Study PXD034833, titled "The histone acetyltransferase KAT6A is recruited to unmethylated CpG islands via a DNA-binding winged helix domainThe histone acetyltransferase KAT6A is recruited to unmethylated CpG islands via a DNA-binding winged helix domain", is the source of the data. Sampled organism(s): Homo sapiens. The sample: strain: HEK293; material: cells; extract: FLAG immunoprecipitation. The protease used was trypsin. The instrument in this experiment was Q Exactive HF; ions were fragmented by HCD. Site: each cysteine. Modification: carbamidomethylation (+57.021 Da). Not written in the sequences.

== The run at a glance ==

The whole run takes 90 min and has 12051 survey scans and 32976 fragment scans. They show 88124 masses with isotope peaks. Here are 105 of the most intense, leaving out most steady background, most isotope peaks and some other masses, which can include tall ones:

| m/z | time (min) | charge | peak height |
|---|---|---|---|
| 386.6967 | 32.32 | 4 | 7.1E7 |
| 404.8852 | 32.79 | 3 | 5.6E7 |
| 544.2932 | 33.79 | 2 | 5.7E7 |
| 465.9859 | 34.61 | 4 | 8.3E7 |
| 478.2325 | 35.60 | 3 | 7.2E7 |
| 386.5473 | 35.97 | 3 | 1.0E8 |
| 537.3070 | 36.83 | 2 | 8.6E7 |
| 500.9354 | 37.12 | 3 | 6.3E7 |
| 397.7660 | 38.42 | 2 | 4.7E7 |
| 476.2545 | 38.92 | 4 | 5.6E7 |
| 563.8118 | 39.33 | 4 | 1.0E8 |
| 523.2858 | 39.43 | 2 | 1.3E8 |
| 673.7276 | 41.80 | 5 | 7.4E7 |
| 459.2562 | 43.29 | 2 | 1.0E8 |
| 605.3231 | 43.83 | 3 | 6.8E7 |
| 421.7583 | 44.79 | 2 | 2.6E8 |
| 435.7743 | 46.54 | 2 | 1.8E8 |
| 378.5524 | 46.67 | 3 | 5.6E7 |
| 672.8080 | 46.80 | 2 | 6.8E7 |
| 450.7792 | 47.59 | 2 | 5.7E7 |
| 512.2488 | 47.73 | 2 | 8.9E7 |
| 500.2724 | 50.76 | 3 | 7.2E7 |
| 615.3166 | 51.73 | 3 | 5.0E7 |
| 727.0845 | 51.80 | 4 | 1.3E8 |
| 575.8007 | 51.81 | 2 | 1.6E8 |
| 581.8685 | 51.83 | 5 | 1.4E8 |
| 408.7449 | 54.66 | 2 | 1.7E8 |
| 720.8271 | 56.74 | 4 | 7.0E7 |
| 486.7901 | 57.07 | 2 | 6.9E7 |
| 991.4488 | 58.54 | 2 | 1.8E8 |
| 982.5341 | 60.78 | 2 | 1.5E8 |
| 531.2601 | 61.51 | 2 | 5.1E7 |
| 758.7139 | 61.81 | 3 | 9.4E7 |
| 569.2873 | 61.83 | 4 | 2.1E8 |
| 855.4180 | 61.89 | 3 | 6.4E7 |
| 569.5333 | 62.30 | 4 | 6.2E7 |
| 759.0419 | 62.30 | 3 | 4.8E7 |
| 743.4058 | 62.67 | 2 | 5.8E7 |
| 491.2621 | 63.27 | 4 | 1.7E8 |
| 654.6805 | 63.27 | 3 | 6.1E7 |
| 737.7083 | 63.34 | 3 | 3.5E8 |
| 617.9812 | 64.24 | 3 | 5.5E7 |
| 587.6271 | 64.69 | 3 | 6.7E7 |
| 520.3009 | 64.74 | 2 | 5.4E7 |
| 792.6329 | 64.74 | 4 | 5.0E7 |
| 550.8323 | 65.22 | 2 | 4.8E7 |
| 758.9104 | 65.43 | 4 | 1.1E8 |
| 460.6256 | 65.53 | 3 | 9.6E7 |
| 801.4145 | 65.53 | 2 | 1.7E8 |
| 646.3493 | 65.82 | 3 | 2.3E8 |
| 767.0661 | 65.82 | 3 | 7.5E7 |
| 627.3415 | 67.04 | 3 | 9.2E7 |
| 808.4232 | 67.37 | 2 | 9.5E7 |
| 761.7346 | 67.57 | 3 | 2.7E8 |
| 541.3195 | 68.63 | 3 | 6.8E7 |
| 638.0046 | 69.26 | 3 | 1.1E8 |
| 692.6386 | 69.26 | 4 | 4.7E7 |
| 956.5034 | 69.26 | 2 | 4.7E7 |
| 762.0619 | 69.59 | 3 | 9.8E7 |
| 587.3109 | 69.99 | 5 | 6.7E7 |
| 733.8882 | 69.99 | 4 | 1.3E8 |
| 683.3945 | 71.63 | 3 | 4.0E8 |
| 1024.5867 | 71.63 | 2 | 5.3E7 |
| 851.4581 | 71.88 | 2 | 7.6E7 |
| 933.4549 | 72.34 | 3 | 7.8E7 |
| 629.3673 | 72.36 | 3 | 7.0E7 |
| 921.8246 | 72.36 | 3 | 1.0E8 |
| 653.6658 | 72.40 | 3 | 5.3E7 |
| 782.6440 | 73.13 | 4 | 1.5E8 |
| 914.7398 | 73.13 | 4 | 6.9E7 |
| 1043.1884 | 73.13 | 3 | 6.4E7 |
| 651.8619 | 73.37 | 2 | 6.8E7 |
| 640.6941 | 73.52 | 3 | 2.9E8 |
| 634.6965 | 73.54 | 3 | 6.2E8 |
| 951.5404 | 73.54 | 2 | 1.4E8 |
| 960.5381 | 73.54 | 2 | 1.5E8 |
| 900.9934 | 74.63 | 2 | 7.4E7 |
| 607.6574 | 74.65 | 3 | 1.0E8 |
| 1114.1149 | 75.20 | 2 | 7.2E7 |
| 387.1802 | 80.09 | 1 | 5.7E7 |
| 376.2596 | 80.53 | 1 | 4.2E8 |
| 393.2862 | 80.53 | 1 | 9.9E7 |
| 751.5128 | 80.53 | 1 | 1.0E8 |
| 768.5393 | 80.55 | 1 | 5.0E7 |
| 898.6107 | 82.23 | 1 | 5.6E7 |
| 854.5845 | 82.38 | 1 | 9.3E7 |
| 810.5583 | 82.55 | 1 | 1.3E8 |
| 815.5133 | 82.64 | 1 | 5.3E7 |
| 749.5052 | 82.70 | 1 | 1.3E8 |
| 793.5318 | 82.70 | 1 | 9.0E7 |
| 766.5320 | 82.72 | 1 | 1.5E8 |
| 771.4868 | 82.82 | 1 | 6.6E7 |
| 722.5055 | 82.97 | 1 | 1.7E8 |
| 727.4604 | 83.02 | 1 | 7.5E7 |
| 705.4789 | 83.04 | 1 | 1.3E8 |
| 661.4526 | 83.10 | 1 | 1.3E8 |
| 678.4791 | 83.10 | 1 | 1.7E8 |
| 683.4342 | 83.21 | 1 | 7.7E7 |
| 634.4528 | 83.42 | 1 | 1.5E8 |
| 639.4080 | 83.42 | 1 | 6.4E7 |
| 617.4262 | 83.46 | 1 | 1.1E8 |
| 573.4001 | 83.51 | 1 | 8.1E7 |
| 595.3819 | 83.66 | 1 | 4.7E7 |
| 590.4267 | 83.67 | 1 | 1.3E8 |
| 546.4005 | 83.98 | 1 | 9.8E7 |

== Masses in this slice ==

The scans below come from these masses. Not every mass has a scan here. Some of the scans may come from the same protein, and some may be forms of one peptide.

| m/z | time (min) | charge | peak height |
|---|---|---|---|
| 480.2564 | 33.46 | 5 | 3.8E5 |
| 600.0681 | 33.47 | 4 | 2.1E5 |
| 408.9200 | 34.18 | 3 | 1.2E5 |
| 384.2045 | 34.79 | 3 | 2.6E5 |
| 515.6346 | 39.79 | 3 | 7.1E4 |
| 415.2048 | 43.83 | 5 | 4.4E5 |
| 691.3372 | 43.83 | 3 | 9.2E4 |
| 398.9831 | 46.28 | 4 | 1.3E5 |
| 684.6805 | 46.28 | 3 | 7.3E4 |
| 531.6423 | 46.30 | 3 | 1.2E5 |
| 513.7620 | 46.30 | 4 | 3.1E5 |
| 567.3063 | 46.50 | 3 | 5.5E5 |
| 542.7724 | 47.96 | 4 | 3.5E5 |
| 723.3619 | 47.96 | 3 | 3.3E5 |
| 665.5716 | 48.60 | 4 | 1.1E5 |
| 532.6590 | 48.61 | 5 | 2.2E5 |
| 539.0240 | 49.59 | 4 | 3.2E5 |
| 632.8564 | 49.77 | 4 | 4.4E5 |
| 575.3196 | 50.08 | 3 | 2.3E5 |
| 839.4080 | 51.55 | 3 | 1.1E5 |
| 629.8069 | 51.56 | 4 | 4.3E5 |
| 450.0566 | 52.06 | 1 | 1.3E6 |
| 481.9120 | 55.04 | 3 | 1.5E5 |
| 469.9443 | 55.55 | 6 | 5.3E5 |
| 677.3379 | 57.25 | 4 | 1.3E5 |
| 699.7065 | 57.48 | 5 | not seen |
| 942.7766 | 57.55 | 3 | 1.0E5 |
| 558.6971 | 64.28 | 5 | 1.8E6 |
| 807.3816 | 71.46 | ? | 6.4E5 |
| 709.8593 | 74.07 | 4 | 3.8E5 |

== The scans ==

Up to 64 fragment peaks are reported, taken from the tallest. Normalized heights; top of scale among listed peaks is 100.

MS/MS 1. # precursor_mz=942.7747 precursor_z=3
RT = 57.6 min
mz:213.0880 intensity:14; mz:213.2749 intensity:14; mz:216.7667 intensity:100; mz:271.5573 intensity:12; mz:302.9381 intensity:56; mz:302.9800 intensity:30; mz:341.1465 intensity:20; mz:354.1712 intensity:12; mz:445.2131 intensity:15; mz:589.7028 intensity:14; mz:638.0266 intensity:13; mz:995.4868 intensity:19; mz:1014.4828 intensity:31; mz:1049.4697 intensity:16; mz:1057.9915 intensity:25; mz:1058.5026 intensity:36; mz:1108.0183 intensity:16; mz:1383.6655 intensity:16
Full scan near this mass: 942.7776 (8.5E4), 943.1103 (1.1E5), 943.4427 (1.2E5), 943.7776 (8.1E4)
Call: QGSPDQVSPVSEMTSTSLYQDKQEGK
Assignment confidence: 60%
Identified fragments: [(341.1465, "PDQ internal"), (995.4868, "b10"), (1014.4828, "y18²⁺"), (1049.4697, "y19-NH3²⁺"), (1057.9915, "y19²⁺"), (1058.5026, "y19²⁺ isotope"), (1383.6655, "y12")]

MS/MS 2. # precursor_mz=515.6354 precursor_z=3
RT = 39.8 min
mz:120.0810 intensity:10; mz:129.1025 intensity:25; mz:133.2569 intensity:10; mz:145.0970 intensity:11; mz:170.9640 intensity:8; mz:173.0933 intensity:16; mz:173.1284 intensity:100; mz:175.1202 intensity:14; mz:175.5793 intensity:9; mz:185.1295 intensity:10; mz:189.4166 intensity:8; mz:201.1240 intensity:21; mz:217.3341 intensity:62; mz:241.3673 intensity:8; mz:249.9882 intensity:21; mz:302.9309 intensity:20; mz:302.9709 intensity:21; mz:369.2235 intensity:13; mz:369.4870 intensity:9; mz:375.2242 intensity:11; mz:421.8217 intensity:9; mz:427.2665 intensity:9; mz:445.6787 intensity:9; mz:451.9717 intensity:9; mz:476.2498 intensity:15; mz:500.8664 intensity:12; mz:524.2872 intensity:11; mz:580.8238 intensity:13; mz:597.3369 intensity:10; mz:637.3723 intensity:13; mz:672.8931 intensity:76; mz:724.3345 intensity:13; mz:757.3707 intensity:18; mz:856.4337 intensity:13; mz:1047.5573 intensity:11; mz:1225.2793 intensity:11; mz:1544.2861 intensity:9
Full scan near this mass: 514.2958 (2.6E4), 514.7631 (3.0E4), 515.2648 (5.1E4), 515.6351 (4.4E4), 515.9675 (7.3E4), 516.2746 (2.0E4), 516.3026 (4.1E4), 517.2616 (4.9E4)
Call: TVALLTEKKADVEK
Assignment confidence: 90%
Identified fragments: [(129.1025, "y1-H2O"), (173.1284, "a2"), (201.1240, "b2"), (375.2242, "y3"), (524.2872, "y9²⁺"), (580.8238, "y10²⁺"), (637.3723, "y11²⁺"), (672.8931, "y12²⁺"), (1047.5573, "y9")]

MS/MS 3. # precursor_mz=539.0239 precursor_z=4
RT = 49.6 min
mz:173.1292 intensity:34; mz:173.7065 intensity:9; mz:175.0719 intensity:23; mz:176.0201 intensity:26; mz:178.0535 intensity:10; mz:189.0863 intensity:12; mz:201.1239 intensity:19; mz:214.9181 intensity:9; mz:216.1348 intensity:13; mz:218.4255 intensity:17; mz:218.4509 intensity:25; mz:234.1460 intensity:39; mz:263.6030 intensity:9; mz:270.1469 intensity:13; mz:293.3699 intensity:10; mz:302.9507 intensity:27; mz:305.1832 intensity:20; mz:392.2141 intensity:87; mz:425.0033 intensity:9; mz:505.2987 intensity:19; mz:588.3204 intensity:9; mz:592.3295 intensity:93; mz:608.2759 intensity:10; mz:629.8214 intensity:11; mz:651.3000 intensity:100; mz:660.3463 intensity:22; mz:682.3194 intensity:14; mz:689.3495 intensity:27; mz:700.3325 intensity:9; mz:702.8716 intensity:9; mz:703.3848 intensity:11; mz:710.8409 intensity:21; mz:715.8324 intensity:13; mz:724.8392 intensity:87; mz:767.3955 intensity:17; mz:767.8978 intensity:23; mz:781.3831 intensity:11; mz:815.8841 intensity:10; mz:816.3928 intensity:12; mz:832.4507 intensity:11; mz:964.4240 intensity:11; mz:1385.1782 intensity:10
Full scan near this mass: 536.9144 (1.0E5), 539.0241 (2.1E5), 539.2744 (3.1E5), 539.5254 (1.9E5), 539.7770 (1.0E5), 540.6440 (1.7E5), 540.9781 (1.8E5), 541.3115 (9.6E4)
Call: SSDTTKESRPPDFISISASK
Assignment confidence: 99%
Identified fragments: [(173.1292, "IS-CO internal"), (175.0719, "b2"), (201.1239, "IS internal"), (216.1348, "y2-H2O"), (234.1460, "y2"), (305.1832, "y3"), (392.2141, "y4"), (505.2987, "y5"), (588.3204, "y16³⁺"), (592.3295, "y6"), (651.3000, "b12²⁺"), (660.3463, "y18³⁺"), (689.3495, "y19³⁺"), (702.8716, "y13²⁺"), (715.8324, "b13-H2O²⁺"), (724.8392, "b13²⁺"), (767.3955, "y14²⁺"), (767.8978, "y14²⁺ isotope"), (781.3831, "b14²⁺"), (815.8841, "b15-H2O²⁺"), (816.3928, "b15-NH3²⁺")]

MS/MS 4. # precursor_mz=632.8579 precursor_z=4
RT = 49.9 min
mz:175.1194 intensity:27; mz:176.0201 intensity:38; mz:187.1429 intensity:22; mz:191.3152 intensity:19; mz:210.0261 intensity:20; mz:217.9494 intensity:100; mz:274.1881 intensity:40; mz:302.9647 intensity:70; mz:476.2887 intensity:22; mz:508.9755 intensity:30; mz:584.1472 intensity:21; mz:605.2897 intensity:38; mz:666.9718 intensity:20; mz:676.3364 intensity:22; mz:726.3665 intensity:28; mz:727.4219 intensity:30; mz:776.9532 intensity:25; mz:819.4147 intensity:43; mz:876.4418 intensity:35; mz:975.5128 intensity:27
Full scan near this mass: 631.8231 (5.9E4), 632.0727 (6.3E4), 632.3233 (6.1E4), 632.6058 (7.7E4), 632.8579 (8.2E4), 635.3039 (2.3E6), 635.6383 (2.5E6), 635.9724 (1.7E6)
Call: none found

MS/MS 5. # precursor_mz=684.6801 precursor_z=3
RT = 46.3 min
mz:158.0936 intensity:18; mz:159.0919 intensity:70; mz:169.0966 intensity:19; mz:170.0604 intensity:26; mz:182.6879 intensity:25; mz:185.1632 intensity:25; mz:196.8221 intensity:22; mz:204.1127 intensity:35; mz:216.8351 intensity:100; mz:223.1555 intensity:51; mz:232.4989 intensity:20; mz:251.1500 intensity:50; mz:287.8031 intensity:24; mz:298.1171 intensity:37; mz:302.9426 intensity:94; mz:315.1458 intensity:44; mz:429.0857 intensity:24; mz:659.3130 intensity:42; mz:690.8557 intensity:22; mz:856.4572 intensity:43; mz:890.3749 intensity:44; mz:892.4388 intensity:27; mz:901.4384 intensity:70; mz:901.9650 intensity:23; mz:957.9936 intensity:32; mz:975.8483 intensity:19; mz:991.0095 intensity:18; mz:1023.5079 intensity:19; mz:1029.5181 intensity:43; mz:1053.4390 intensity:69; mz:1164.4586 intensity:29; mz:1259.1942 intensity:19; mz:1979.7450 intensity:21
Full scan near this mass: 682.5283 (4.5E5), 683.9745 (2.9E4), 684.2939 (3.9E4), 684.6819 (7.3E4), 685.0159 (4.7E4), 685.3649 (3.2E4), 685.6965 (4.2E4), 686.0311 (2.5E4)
Call: HLSDSINQKHFEQAIER
Assignment confidence: 90%
Identified fragments: [(158.0936, "y1-NH3"), (223.1555, "a2"), (251.1500, "b2"), (892.4388, "y7"), (901.4384, "y15²⁺"), (957.9936, "y16²⁺"), (1023.5079, "b9"), (1029.5181, "y8")]

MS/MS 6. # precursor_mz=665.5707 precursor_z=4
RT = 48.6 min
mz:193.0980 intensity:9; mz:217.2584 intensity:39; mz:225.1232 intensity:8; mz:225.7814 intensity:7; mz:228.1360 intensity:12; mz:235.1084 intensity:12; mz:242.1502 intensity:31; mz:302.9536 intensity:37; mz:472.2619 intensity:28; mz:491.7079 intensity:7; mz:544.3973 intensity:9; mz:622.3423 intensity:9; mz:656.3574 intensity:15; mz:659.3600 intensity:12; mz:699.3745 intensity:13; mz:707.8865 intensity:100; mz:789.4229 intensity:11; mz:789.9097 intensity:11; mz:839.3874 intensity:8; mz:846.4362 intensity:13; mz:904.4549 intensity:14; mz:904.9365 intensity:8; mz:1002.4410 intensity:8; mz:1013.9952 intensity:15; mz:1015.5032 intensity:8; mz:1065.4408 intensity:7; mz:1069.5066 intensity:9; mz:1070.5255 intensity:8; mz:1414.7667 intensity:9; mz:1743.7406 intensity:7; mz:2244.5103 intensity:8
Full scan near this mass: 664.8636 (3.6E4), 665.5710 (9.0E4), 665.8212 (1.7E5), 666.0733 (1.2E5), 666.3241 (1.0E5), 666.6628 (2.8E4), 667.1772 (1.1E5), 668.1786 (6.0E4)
Call: IQFDEGYDNYPGQEKTDDLKKR
Assignment confidence: 90%
Identified fragments: [(225.1232, "b2-NH3"), (242.1502, "b2"), (472.2619, "y12³⁺"), (544.3973, "y4"), (622.3423, "y10-NH3²⁺"), (659.3600, "y11²⁺"), (699.3745, "y12-NH3²⁺"), (707.8865, "y12²⁺"), (789.4229, "y13²⁺"), (846.4362, "y14²⁺"), (1013.9952, "y17²⁺"), (1069.5066, "y18-H2O²⁺"), (1414.7667, "y12")]

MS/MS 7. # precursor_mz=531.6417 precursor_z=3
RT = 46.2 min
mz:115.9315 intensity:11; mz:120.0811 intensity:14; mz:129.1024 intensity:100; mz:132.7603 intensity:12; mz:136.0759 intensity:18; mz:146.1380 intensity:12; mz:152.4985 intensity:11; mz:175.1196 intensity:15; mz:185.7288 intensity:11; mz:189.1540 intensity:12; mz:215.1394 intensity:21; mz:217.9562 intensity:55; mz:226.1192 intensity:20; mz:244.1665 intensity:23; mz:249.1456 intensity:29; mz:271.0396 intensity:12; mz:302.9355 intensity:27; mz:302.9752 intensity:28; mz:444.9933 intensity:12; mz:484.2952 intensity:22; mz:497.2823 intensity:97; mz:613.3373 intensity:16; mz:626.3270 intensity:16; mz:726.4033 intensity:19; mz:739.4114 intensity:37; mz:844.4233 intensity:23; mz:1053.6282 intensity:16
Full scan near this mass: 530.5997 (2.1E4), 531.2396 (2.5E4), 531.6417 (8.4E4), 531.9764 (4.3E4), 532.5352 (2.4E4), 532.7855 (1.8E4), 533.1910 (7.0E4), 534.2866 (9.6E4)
Call: KNQIEIKLEPPQR
Assignment confidence: 99%
Identified fragments: [(175.1196, "y1"), (226.1192, "b2-NH3"), (249.1456, "y4²⁺"), (484.2952, "b4"), (497.2823, "y4"), (613.3373, "b5"), (626.3270, "y5"), (739.4114, "y6")]

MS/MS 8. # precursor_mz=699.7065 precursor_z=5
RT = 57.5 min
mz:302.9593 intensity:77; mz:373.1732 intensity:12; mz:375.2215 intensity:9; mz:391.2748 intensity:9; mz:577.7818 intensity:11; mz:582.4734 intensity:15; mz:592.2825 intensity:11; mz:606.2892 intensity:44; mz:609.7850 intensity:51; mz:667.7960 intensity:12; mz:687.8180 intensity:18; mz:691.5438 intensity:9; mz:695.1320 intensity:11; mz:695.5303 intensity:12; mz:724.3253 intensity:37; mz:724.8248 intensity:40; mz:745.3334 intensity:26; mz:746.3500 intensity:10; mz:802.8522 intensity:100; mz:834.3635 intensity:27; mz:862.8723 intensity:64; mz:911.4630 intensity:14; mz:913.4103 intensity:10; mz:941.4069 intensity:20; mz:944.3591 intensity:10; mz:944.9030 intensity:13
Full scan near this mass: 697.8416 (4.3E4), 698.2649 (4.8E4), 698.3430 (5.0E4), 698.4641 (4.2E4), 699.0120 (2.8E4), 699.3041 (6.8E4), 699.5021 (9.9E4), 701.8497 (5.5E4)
Call: unknown

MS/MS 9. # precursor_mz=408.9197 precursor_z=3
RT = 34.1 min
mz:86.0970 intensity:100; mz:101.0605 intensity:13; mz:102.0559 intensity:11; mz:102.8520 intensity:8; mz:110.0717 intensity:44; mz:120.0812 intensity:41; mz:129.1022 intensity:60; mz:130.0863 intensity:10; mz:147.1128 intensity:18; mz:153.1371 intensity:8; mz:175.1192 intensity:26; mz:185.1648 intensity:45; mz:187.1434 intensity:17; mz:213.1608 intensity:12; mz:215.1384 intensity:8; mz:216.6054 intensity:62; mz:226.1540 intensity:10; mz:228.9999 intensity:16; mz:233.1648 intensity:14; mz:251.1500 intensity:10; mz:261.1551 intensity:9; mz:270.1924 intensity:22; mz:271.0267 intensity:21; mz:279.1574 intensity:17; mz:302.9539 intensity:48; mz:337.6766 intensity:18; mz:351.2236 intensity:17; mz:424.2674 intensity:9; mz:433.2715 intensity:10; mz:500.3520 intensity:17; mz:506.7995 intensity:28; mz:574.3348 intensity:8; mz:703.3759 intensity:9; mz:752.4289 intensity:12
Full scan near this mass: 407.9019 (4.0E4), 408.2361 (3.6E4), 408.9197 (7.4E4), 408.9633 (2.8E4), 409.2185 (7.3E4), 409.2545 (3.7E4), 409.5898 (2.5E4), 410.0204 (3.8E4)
Call: VLFLDHPKKK
Assignment confidence: 99%
Identified fragments: [(86.0970, "imm L/I"), (110.0717, "imm H"), (120.0812, "imm F"), (129.1022, "y1-H2O"), (130.0863, "y1-NH3"), (147.1128, "y1"), (185.1648, "a2"), (213.1608, "b2"), (226.1540, "PK internal"), (424.2674, "y7-H2O²⁺"), (433.2715, "y7²⁺"), (500.3520, "y4"), (506.7995, "y8²⁺"), (752.4289, "y6")]

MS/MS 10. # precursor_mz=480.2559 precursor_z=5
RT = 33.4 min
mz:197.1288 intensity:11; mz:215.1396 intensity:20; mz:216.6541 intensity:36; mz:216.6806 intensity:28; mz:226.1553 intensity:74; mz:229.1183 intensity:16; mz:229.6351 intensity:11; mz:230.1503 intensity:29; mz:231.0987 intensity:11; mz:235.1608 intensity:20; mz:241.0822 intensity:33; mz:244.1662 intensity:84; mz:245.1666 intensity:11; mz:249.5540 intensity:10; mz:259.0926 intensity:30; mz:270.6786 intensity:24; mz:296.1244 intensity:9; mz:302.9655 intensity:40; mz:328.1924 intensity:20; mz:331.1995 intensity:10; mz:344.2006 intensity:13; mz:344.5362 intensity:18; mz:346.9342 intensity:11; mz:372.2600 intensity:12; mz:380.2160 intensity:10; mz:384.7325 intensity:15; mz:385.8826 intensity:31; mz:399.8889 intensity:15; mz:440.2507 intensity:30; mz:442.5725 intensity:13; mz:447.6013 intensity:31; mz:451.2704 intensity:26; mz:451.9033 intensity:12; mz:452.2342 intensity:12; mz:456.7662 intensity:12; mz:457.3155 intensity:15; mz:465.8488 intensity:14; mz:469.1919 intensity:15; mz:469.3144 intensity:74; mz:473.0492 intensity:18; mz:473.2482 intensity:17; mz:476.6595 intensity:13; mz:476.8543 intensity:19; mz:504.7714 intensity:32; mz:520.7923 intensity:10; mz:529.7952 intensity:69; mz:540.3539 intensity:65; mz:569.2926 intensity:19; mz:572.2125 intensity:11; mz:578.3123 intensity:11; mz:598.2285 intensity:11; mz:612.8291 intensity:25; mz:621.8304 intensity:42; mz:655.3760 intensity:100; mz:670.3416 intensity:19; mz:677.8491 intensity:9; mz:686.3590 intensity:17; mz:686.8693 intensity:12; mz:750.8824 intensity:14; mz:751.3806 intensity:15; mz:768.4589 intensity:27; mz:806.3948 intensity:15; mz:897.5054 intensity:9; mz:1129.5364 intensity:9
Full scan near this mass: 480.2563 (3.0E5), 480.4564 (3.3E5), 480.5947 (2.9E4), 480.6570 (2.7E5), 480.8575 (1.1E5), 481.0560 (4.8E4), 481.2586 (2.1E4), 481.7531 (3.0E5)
Call: TKKVTKNEEPSEEEIDAPKPK
Assignment confidence: 99%
Identified fragments: [(226.1553, "y2-H2O"), (229.1183, "ID internal"), (230.1503, "b2"), (231.0987, "EE-CO internal"), (235.1608, "y4²⁺"), (241.0822, "EE-H2O internal"), (244.1662, "y2"), (259.0926, "EE internal"), (270.6786, "y5²⁺"), (328.1924, "y6²⁺"), (372.2600, "y3"), (384.7325, "y7²⁺"), (385.8826, "b10³⁺"), (440.2507, "y8-H2O²⁺"), (456.7662, "b8-NH3²⁺"), (457.3155, "b4"), (469.3144, "y4"), (476.6595, "precursor-H2O⁵⁺"), (476.8543, "precursor-NH3⁵⁺"), (504.7714, "y9-H2O²⁺"), (520.7923, "b9-H2O²⁺"), (529.7952, "b9²⁺"), (540.3539, "y5"), (569.2926, "y10-H2O²⁺"), (612.8291, "b11-H2O²⁺"), (621.8304, "b11²⁺"), (655.3760, "y6"), (670.3416, "y12²⁺"), (677.8491, "b12-NH3²⁺"), (686.3590, "b12²⁺"), (750.8824, "b13²⁺"), (751.3806, "b13²⁺ isotope"), (768.4589, "y7"), (806.3948, "b14-H2O²⁺"), (897.5054, "y8")]

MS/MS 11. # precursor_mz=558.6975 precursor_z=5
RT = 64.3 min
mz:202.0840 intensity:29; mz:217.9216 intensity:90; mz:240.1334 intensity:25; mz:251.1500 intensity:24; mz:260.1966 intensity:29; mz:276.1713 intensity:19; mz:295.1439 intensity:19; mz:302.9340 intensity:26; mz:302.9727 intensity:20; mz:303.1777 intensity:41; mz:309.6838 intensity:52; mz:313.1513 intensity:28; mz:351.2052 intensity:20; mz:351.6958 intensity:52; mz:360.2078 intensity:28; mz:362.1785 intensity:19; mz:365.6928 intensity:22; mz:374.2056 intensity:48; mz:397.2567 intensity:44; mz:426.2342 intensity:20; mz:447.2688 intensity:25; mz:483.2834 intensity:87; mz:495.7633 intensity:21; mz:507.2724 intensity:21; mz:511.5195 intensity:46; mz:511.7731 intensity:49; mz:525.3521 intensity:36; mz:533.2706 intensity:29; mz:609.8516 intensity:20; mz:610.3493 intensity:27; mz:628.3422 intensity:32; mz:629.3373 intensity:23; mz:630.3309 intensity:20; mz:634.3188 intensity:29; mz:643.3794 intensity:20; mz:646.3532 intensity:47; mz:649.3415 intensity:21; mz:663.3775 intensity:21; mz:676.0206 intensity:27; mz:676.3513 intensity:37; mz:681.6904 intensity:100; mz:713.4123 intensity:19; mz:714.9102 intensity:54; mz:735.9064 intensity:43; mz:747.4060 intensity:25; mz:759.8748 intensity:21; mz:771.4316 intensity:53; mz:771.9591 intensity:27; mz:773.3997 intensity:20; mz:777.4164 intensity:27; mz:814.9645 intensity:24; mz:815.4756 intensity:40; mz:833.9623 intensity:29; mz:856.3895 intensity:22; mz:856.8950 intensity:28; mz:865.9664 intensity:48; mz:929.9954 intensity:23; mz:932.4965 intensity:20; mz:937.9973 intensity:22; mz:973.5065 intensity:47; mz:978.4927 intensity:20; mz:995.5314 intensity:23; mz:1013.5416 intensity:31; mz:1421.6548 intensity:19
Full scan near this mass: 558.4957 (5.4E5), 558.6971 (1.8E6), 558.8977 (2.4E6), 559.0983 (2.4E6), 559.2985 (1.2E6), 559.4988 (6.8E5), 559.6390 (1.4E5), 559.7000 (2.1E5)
Call: FKEQLTPSQIM[Oxidation]SLEKEIMDKHLK
Assignment confidence: 99%
Identified fragments: [(260.1966, "y2"), (276.1713, "b2"), (313.1513, "PSQ internal"), (365.6928, "b6-NH3²⁺"), (374.2056, "b6²⁺"), (397.2567, "y3"), (426.2342, "PSQI internal"), (507.2724, "y8²⁺"), (525.3521, "y4"), (533.2706, "b4"), (628.3422, "b5-H2O"), (629.3373, "b5-NH3"), (646.3532, "b5"), (649.3415, "y16³⁺"), (681.6904, "y17³⁺"), (735.9064, "y12²⁺"), (747.4060, "b6"), (771.4316, "y6"), (833.9623, "y14-CH4SO²⁺"), (865.9664, "y14²⁺"), (929.9954, "y15²⁺"), (973.5065, "y16²⁺"), (995.5314, "y8-H2O"), (1013.5416, "y8")]

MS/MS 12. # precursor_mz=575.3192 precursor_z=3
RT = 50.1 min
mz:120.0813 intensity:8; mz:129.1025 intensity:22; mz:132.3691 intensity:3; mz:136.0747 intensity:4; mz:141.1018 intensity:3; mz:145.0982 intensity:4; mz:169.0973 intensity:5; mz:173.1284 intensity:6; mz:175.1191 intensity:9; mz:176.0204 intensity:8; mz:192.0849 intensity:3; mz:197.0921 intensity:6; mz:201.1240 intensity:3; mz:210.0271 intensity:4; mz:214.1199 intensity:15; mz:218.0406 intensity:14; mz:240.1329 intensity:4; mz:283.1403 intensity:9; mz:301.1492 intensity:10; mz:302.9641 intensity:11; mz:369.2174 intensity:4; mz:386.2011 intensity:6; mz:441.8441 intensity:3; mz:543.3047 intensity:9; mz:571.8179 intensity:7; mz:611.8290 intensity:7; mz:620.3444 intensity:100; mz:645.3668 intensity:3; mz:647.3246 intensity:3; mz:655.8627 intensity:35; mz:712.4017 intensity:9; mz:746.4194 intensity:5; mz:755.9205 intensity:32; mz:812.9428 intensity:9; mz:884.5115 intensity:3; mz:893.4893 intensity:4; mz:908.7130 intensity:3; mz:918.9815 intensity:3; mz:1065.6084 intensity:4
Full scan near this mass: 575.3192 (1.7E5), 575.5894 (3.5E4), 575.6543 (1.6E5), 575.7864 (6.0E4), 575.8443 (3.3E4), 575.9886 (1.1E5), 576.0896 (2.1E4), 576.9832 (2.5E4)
Call: VNSLAPGPISGTEGLRR
Assignment confidence: 99%
Identified fragments: [(141.1018, "AP-CO internal"), (169.0973, "AP internal"), (173.1284, "SL-CO internal"), (175.1191, "y1"), (197.0921, "b2-NH3"), (201.1240, "SL internal"), (214.1199, "b2"), (283.1403, "b3-H2O"), (301.1492, "b3"), (386.2011, "NSLA internal"), (543.3047, "y10²⁺"), (571.8179, "y11²⁺"), (611.8290, "y12-NH3²⁺"), (620.3444, "y12²⁺"), (655.8627, "y13²⁺"), (712.4017, "y14²⁺"), (755.9205, "y15²⁺"), (812.9428, "y16²⁺")]

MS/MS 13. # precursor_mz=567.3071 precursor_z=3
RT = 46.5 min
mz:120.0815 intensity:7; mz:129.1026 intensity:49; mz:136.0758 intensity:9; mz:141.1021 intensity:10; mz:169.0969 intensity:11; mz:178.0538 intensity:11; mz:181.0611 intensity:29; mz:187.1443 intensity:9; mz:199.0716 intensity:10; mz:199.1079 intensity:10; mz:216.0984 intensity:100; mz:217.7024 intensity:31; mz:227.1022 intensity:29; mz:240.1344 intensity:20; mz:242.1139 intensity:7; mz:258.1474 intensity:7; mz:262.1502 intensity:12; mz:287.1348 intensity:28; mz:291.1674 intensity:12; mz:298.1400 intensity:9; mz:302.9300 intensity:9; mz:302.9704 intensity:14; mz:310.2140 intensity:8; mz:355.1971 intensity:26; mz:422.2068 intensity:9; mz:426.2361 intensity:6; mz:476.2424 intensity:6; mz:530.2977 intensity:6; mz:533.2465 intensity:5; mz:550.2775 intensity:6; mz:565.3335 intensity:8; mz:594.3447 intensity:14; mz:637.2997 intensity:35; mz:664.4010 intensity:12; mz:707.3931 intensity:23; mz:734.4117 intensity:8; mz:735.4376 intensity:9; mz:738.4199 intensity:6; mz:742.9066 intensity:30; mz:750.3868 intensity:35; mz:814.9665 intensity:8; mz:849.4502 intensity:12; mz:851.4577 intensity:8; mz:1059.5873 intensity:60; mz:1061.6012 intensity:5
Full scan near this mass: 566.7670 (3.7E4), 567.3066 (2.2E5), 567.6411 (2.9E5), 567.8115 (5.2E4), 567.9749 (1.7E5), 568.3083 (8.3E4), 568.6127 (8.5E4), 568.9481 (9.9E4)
Call: SQAPEKPLVISQMGSK
Assignment confidence: 99%
Identified fragments: [(129.1026, "y1-H2O"), (141.1021, "AP-CO internal"), (169.0969, "AP internal"), (199.0716, "b2-NH3"), (199.1079, "PE-CO internal"), (216.0984, "b2"), (227.1022, "PE internal"), (240.1344, "EK-H2O internal"), (258.1474, "EK internal"), (287.1348, "b3"), (291.1674, "y3"), (298.1400, "APE internal"), (310.2140, "PLV internal"), (355.1971, "PEK internal"), (422.2068, "y4"), (426.2361, "b8²⁺"), (530.2977, "y10²⁺"), (565.3335, "PEKPL internal"), (594.3447, "y11²⁺"), (637.2997, "y6"), (664.4010, "PEKPLV internal"), (707.3931, "y13²⁺"), (742.9066, "y14²⁺"), (750.3868, "y7"), (849.4502, "y8"), (851.4577, "b8"), (1059.5873, "y10")]

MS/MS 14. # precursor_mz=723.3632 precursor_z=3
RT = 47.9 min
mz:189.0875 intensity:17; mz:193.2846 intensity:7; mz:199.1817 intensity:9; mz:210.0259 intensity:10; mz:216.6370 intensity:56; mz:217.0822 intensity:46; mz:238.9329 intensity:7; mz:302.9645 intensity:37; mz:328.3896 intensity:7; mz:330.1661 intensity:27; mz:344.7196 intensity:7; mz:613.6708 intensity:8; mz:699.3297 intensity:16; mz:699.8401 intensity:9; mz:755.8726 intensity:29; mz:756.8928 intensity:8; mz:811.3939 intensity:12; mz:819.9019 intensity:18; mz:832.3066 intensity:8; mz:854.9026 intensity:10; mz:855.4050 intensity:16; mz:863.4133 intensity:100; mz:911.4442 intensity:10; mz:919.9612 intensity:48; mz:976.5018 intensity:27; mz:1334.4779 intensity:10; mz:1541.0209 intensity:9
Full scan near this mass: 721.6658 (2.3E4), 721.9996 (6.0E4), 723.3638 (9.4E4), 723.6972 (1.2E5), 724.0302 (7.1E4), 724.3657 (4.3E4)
Call: SELLSQLQQHEEESRAQR
Assignment confidence: 90%
Identified fragments: [(189.0875, "a2"), (217.0822, "b2"), (330.1661, "b3"), (699.3297, "y11²⁺"), (755.8726, "y12²⁺"), (811.3939, "y13-NH3²⁺"), (819.9019, "y13²⁺"), (854.9026, "y14-NH3²⁺"), (855.4050, "y14-NH3²⁺ isotope"), (863.4133, "y14²⁺"), (911.4442, "y15-NH3²⁺"), (919.9612, "y15²⁺"), (976.5018, "y16²⁺")]

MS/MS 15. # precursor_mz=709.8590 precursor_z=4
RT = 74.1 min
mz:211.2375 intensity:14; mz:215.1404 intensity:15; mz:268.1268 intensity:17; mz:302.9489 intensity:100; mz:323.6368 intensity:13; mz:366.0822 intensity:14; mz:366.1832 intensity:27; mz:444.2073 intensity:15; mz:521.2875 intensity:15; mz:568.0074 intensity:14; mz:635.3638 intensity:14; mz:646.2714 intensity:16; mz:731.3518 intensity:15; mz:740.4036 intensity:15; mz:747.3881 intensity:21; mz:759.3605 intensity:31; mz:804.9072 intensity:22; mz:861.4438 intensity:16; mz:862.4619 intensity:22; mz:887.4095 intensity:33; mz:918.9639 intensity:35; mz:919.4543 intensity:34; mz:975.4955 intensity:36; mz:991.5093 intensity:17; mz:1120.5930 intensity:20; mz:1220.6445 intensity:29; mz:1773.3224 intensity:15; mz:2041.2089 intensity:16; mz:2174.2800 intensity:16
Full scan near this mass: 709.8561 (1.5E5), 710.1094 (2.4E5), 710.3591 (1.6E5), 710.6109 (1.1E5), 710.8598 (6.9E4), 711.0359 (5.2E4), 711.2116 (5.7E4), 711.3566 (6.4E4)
Call: SCNRQLQIDIDCLTKEIDLFQAR
Assignment confidence: 99%
Identified fragments: [(323.6368, "b5²⁺"), (444.2073, "b7²⁺"), (521.2875, "y4"), (646.2714, "b5"), (731.3518, "a6"), (747.3881, "y12²⁺"), (759.3605, "b6"), (804.9072, "y13²⁺"), (861.4438, "y14²⁺"), (862.4619, "y7"), (887.4095, "b7"), (918.9639, "y15²⁺"), (975.4955, "y16²⁺"), (991.5093, "y8"), (1220.6445, "y10")]

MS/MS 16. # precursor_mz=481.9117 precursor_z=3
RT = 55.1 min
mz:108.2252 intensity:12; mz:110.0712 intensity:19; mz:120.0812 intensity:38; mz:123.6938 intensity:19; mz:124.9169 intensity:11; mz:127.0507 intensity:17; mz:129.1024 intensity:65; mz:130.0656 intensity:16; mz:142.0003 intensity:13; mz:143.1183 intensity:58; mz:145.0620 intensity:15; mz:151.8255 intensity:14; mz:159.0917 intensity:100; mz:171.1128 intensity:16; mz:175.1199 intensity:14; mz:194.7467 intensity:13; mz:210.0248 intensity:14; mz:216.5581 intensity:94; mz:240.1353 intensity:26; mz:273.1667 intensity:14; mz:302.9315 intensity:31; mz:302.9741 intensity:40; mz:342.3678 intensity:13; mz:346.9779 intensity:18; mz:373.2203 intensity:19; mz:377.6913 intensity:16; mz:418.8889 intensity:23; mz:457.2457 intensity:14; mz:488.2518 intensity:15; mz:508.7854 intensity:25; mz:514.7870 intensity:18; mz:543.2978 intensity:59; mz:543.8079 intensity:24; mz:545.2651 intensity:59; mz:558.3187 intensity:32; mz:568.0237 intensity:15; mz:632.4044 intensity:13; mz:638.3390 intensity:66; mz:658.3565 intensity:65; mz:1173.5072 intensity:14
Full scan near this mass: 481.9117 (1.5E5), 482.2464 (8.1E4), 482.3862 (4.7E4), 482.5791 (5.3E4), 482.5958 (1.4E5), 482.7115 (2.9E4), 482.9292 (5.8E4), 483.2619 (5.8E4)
Call: GDWGIEKLGDTPR
Assignment confidence: 99%
Identified fragments: [(145.0620, "a2"), (159.0917, "imm W"), (175.1199, "y1"), (373.2203, "y3"), (488.2518, "y4"), (514.7870, "y9²⁺"), (543.2978, "y10²⁺"), (545.2651, "y5"), (658.3565, "y6")]

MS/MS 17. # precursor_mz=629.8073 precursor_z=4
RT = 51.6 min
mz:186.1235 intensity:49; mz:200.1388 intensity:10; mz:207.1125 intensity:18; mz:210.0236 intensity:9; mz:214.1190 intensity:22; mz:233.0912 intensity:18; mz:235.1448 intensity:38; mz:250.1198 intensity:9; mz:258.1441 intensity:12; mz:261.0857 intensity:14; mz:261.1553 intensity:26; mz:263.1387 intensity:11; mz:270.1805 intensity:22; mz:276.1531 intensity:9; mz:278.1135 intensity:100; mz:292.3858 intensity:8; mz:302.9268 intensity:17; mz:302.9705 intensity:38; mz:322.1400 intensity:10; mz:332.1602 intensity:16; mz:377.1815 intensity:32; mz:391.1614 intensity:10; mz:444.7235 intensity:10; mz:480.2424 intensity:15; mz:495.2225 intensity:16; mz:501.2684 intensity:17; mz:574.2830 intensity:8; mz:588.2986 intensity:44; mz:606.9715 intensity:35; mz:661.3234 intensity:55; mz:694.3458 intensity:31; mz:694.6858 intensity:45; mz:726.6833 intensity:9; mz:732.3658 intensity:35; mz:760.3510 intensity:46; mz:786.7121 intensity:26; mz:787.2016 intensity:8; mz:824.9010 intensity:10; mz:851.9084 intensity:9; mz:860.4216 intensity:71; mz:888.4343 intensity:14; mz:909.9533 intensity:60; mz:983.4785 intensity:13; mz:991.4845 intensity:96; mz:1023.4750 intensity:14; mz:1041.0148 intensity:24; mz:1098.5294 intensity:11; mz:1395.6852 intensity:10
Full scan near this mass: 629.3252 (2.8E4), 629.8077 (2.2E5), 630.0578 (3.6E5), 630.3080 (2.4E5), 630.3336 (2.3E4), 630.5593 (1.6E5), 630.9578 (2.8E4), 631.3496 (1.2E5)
Call: SAYNVYVAERFQEAKGDSPQEK
Assignment confidence: 99%
Identified fragments: [(186.1235, "KG internal"), (200.1388, "AK internal"), (214.1190, "NV internal"), (235.1448, "VY-CO internal"), (250.1198, "YN-CO internal"), (258.1441, "y2-H2O"), (263.1387, "VY internal"), (276.1531, "y2"), (278.1135, "YN internal"), (322.1400, "b3"), (377.1815, "YNV internal"), (444.7235, "y8²⁺"), (480.2424, "y9²⁺"), (501.2684, "y4"), (588.2986, "y5"), (606.9715, "y16³⁺"), (661.3234, "y17³⁺"), (694.3458, "y18³⁺"), (694.6858, "y18³⁺ isotope"), (732.3658, "y19³⁺"), (760.3510, "y7"), (786.7121, "y20³⁺"), (824.9010, "y14²⁺"), (851.9084, "y15-NH3²⁺"), (860.4216, "y15²⁺"), (888.4343, "y8"), (909.9533, "y16²⁺"), (991.4845, "y17²⁺"), (1041.0148, "y18²⁺")]

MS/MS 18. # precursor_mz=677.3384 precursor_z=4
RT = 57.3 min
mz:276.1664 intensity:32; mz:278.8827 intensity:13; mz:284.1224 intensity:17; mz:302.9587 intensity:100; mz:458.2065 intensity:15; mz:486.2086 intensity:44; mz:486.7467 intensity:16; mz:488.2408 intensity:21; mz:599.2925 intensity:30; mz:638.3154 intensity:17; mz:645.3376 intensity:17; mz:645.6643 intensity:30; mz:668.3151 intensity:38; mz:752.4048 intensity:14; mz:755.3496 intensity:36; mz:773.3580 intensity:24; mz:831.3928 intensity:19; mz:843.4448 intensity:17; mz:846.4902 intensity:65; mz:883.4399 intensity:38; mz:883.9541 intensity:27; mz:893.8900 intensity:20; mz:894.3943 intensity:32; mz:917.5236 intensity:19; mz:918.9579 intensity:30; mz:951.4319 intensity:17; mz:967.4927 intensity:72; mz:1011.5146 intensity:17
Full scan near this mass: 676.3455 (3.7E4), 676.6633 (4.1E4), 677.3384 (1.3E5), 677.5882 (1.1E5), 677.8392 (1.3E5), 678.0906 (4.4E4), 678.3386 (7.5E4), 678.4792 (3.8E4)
Call: HSGGFLSSPADFSQENKAPFEAVKR
Assignment confidence: 90%
Identified fragments: [(284.1224, "PAD internal"), (486.2086, "b5"), (599.2925, "b6"), (645.3376, "y17³⁺"), (668.3151, "b7-H2O"), (752.4048, "y13²⁺"), (755.3496, "b8-H2O"), (773.3580, "b8"), (846.4902, "y7"), (883.4399, "y15²⁺"), (917.5236, "y8"), (918.9579, "y16²⁺"), (967.4927, "y17²⁺")]

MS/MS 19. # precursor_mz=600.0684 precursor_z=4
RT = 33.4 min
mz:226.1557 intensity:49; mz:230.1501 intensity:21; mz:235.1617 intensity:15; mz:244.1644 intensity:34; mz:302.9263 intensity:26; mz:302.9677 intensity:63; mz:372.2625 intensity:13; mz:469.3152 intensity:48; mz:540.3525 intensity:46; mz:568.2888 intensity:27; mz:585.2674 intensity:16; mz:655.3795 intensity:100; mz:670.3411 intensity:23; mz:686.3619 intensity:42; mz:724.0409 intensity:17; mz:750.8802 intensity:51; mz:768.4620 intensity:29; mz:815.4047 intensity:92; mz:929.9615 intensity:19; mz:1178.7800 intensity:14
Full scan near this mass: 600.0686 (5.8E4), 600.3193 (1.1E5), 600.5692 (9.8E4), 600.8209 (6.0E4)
Same neutral mass as scan 10, in a different charge state and at about the same time. Recurring here: that scan's y2, y3, y4, y4²⁺, y5, y6, y7 and y12²⁺.
Call: TKKVTKNEEPSEEEIDAPKPK
Assignment confidence: 99%
Identified fragments: [(226.1557, "y2-H2O"), (230.1501, "b2"), (235.1617, "y4²⁺"), (244.1644, "y2"), (372.2625, "y3"), (469.3152, "y4"), (540.3525, "y5"), (655.3795, "y6"), (670.3411, "y12²⁺"), (686.3619, "b12²⁺"), (750.8802, "b13²⁺"), (768.4620, "y7"), (815.4047, "b14²⁺")]

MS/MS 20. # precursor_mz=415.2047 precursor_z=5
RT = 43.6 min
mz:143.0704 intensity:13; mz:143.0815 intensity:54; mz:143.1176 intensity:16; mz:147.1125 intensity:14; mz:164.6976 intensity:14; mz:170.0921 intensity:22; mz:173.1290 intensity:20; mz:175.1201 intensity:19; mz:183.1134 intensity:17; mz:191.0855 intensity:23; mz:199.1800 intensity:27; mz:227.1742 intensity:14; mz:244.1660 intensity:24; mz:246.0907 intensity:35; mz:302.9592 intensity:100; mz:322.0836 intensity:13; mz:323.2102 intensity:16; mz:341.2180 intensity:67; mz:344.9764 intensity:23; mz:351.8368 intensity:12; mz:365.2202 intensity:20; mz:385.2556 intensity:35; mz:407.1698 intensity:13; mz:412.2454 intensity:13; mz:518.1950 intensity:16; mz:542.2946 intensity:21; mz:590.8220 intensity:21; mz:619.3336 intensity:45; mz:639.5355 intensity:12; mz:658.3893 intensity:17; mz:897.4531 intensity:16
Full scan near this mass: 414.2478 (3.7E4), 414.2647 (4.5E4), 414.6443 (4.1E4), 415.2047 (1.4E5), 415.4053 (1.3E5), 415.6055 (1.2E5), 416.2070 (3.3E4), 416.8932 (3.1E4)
Call: NMSGQVSMGPAFIHHHPPK
Assignment confidence: 90%
Identified fragments: [(147.1125, "y1"), (244.1660, "y2"), (246.0907, "b2"), (323.2102, "y3-H2O"), (341.2180, "y3"), (542.2946, "y9²⁺"), (590.8220, "y10²⁺"), (619.3336, "y11²⁺")]

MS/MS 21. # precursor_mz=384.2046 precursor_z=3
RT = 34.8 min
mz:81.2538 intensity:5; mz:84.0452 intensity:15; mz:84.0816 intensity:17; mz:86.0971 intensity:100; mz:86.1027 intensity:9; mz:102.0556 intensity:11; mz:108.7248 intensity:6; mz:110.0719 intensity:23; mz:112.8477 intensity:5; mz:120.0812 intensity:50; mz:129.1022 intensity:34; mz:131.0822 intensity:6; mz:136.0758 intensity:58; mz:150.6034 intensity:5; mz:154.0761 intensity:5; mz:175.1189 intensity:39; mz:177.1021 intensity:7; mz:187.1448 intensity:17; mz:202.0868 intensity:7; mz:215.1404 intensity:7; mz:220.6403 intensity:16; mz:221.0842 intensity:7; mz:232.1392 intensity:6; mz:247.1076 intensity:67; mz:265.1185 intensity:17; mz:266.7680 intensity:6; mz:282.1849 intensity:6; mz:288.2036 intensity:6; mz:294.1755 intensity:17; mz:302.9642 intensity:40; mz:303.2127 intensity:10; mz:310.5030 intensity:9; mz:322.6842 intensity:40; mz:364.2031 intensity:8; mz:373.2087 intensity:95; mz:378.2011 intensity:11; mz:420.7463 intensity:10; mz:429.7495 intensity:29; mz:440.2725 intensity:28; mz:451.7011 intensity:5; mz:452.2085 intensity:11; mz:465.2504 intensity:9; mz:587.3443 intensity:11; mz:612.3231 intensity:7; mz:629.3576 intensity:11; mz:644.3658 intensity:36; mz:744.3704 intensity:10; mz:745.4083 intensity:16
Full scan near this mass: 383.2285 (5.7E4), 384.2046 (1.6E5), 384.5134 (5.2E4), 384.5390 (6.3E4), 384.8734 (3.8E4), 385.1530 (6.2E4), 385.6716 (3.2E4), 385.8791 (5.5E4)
Call: EYLTGFHKR
Assignment confidence: 99%
Identified fragments: [(84.0452, "imm E-H2O"), (84.0816, "imm K-NH3"), (86.0971, "imm L/I"), (102.0556, "a1"), (110.0719, "imm H"), (120.0812, "imm F"), (136.0758, "imm Y"), (175.1189, "y1"), (187.1448, "LT-CO internal"), (215.1404, "LT internal"), (220.6403, "y3²⁺"), (265.1185, "a2"), (294.1755, "y4²⁺"), (303.2127, "y2"), (322.6842, "y5²⁺"), (364.2031, "y6-H2O²⁺"), (373.2087, "y6²⁺"), (378.2011, "precursor-H2O³⁺"), (420.7463, "y7-H2O²⁺"), (429.7495, "y7²⁺"), (440.2725, "y3"), (587.3443, "y4"), (644.3658, "y5"), (745.4083, "y6")]

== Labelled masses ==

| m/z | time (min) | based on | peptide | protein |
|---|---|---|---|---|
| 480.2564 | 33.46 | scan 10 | TKKVTKNEEPSEEEIDAPKPK | DDX21 |
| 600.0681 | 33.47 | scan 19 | TKKVTKNEEPSEEEIDAPKPK | DDX21 |
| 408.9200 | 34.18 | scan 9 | VLFLDHPKKK | REXO4 |
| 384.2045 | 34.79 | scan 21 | EYLTGFHKR | NOL12 |
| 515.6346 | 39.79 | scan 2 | TVALLTEKKADVEK | AFG3L2 |
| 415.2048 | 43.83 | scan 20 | NMSGQVSMGPAFIHHHPPK | TAB2 |
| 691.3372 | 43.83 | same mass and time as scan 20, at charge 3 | NMSGQVSMGPAFIHHHPPK | TAB2 |
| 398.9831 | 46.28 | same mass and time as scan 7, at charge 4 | KNQIEIKLEPPQR | TAB2 |
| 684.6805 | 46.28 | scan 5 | HLSDSINQKHFEQAIER | AFG3L2 |
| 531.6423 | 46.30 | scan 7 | KNQIEIKLEPPQR | TAB2 |
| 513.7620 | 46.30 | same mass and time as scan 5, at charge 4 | HLSDSINQKHFEQAIER | AFG3L2 |
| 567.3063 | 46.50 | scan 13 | SQAPEKPLVISQMGSK | REXO4 |
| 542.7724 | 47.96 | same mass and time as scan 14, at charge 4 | SELLSQLQQHEEESRAQR | MRPS31 |
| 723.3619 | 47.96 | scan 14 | SELLSQLQQHEEESRAQR | MRPS31 |
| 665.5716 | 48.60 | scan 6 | IQFDEGYDNYPGQEKTDDLKKR | MRPS31 |
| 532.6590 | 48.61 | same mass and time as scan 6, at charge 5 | IQFDEGYDNYPGQEKTDDLKKR | MRPS31 |
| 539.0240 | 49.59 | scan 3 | SSDTTKESRPPDFISISASK | BBX |
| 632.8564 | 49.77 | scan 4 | unknown | - |
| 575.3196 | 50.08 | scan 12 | VNSLAPGPISGTEGLRR | DECR2 |
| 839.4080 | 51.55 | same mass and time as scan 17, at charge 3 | SAYNVYVAERFQEAKGDSPQEK | TFAM |
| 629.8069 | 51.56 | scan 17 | SAYNVYVAERFQEAKGDSPQEK | TFAM |
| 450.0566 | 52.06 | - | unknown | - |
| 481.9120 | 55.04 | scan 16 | GDWGIEKLGDTPR | BBX |
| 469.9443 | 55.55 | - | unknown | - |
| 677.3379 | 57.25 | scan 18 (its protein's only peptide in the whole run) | HSGGFLSSPADFSQENKAPFEAVKR | KDM3B (rests on one peptide) |
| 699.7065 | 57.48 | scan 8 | unknown | - |
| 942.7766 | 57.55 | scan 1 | QGSPDQVSPVSEMTSTSLYQDKQEGK (uncertain) | MAP1B, if the peptide is right |
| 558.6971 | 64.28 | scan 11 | FKEQLTPSQIM[Oxidation]SLEKEIMDKHLK | TFAM |
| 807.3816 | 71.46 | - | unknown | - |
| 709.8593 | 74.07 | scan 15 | SCNRQLQIDIDCLTKEIDLFQAR | TAB2 |

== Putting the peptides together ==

- Scans 2 and 5: 2 peptides of Mitochondrial inner membrane m-AAA protease component AFG3L2 (AFG3L2, Q9Y4W6). These scans cover residues 535-551 and 712-725 of its 797 residues.
- Scans 3 and 16: 2 peptides of HMG box transcription factor BBX (BBX, Q8WY36). These scans cover residues 496-508 and 543-562 of its 941 residues.
- Scans 6 and 14: 2 peptides of Small ribosomal subunit protein mS31 (MRPS31, Q92665). These scans cover residues 175-192 and 226-247 of its 395 residues.
- Scans 7, 15 and 20: 3 peptides of TGF-beta-activated kinase 1 and MAP3K7-binding protein 2 (TAB2, Q9NYJ8). These scans cover residues 323-335, 421-439 and 597-619 of its 693 residues.
- Scans 9 and 13: 2 peptides of RNA exonuclease 4 (REXO4, Q9GZR2). These scans cover residues 82-97 and 334-343 of its 422 residues.
- Scans 11 and 17: 2 peptides of Transcription factor A, mitochondrial (TFAM, Q00059). These scans cover residues 117-139 and 160-181 of its 246 residues.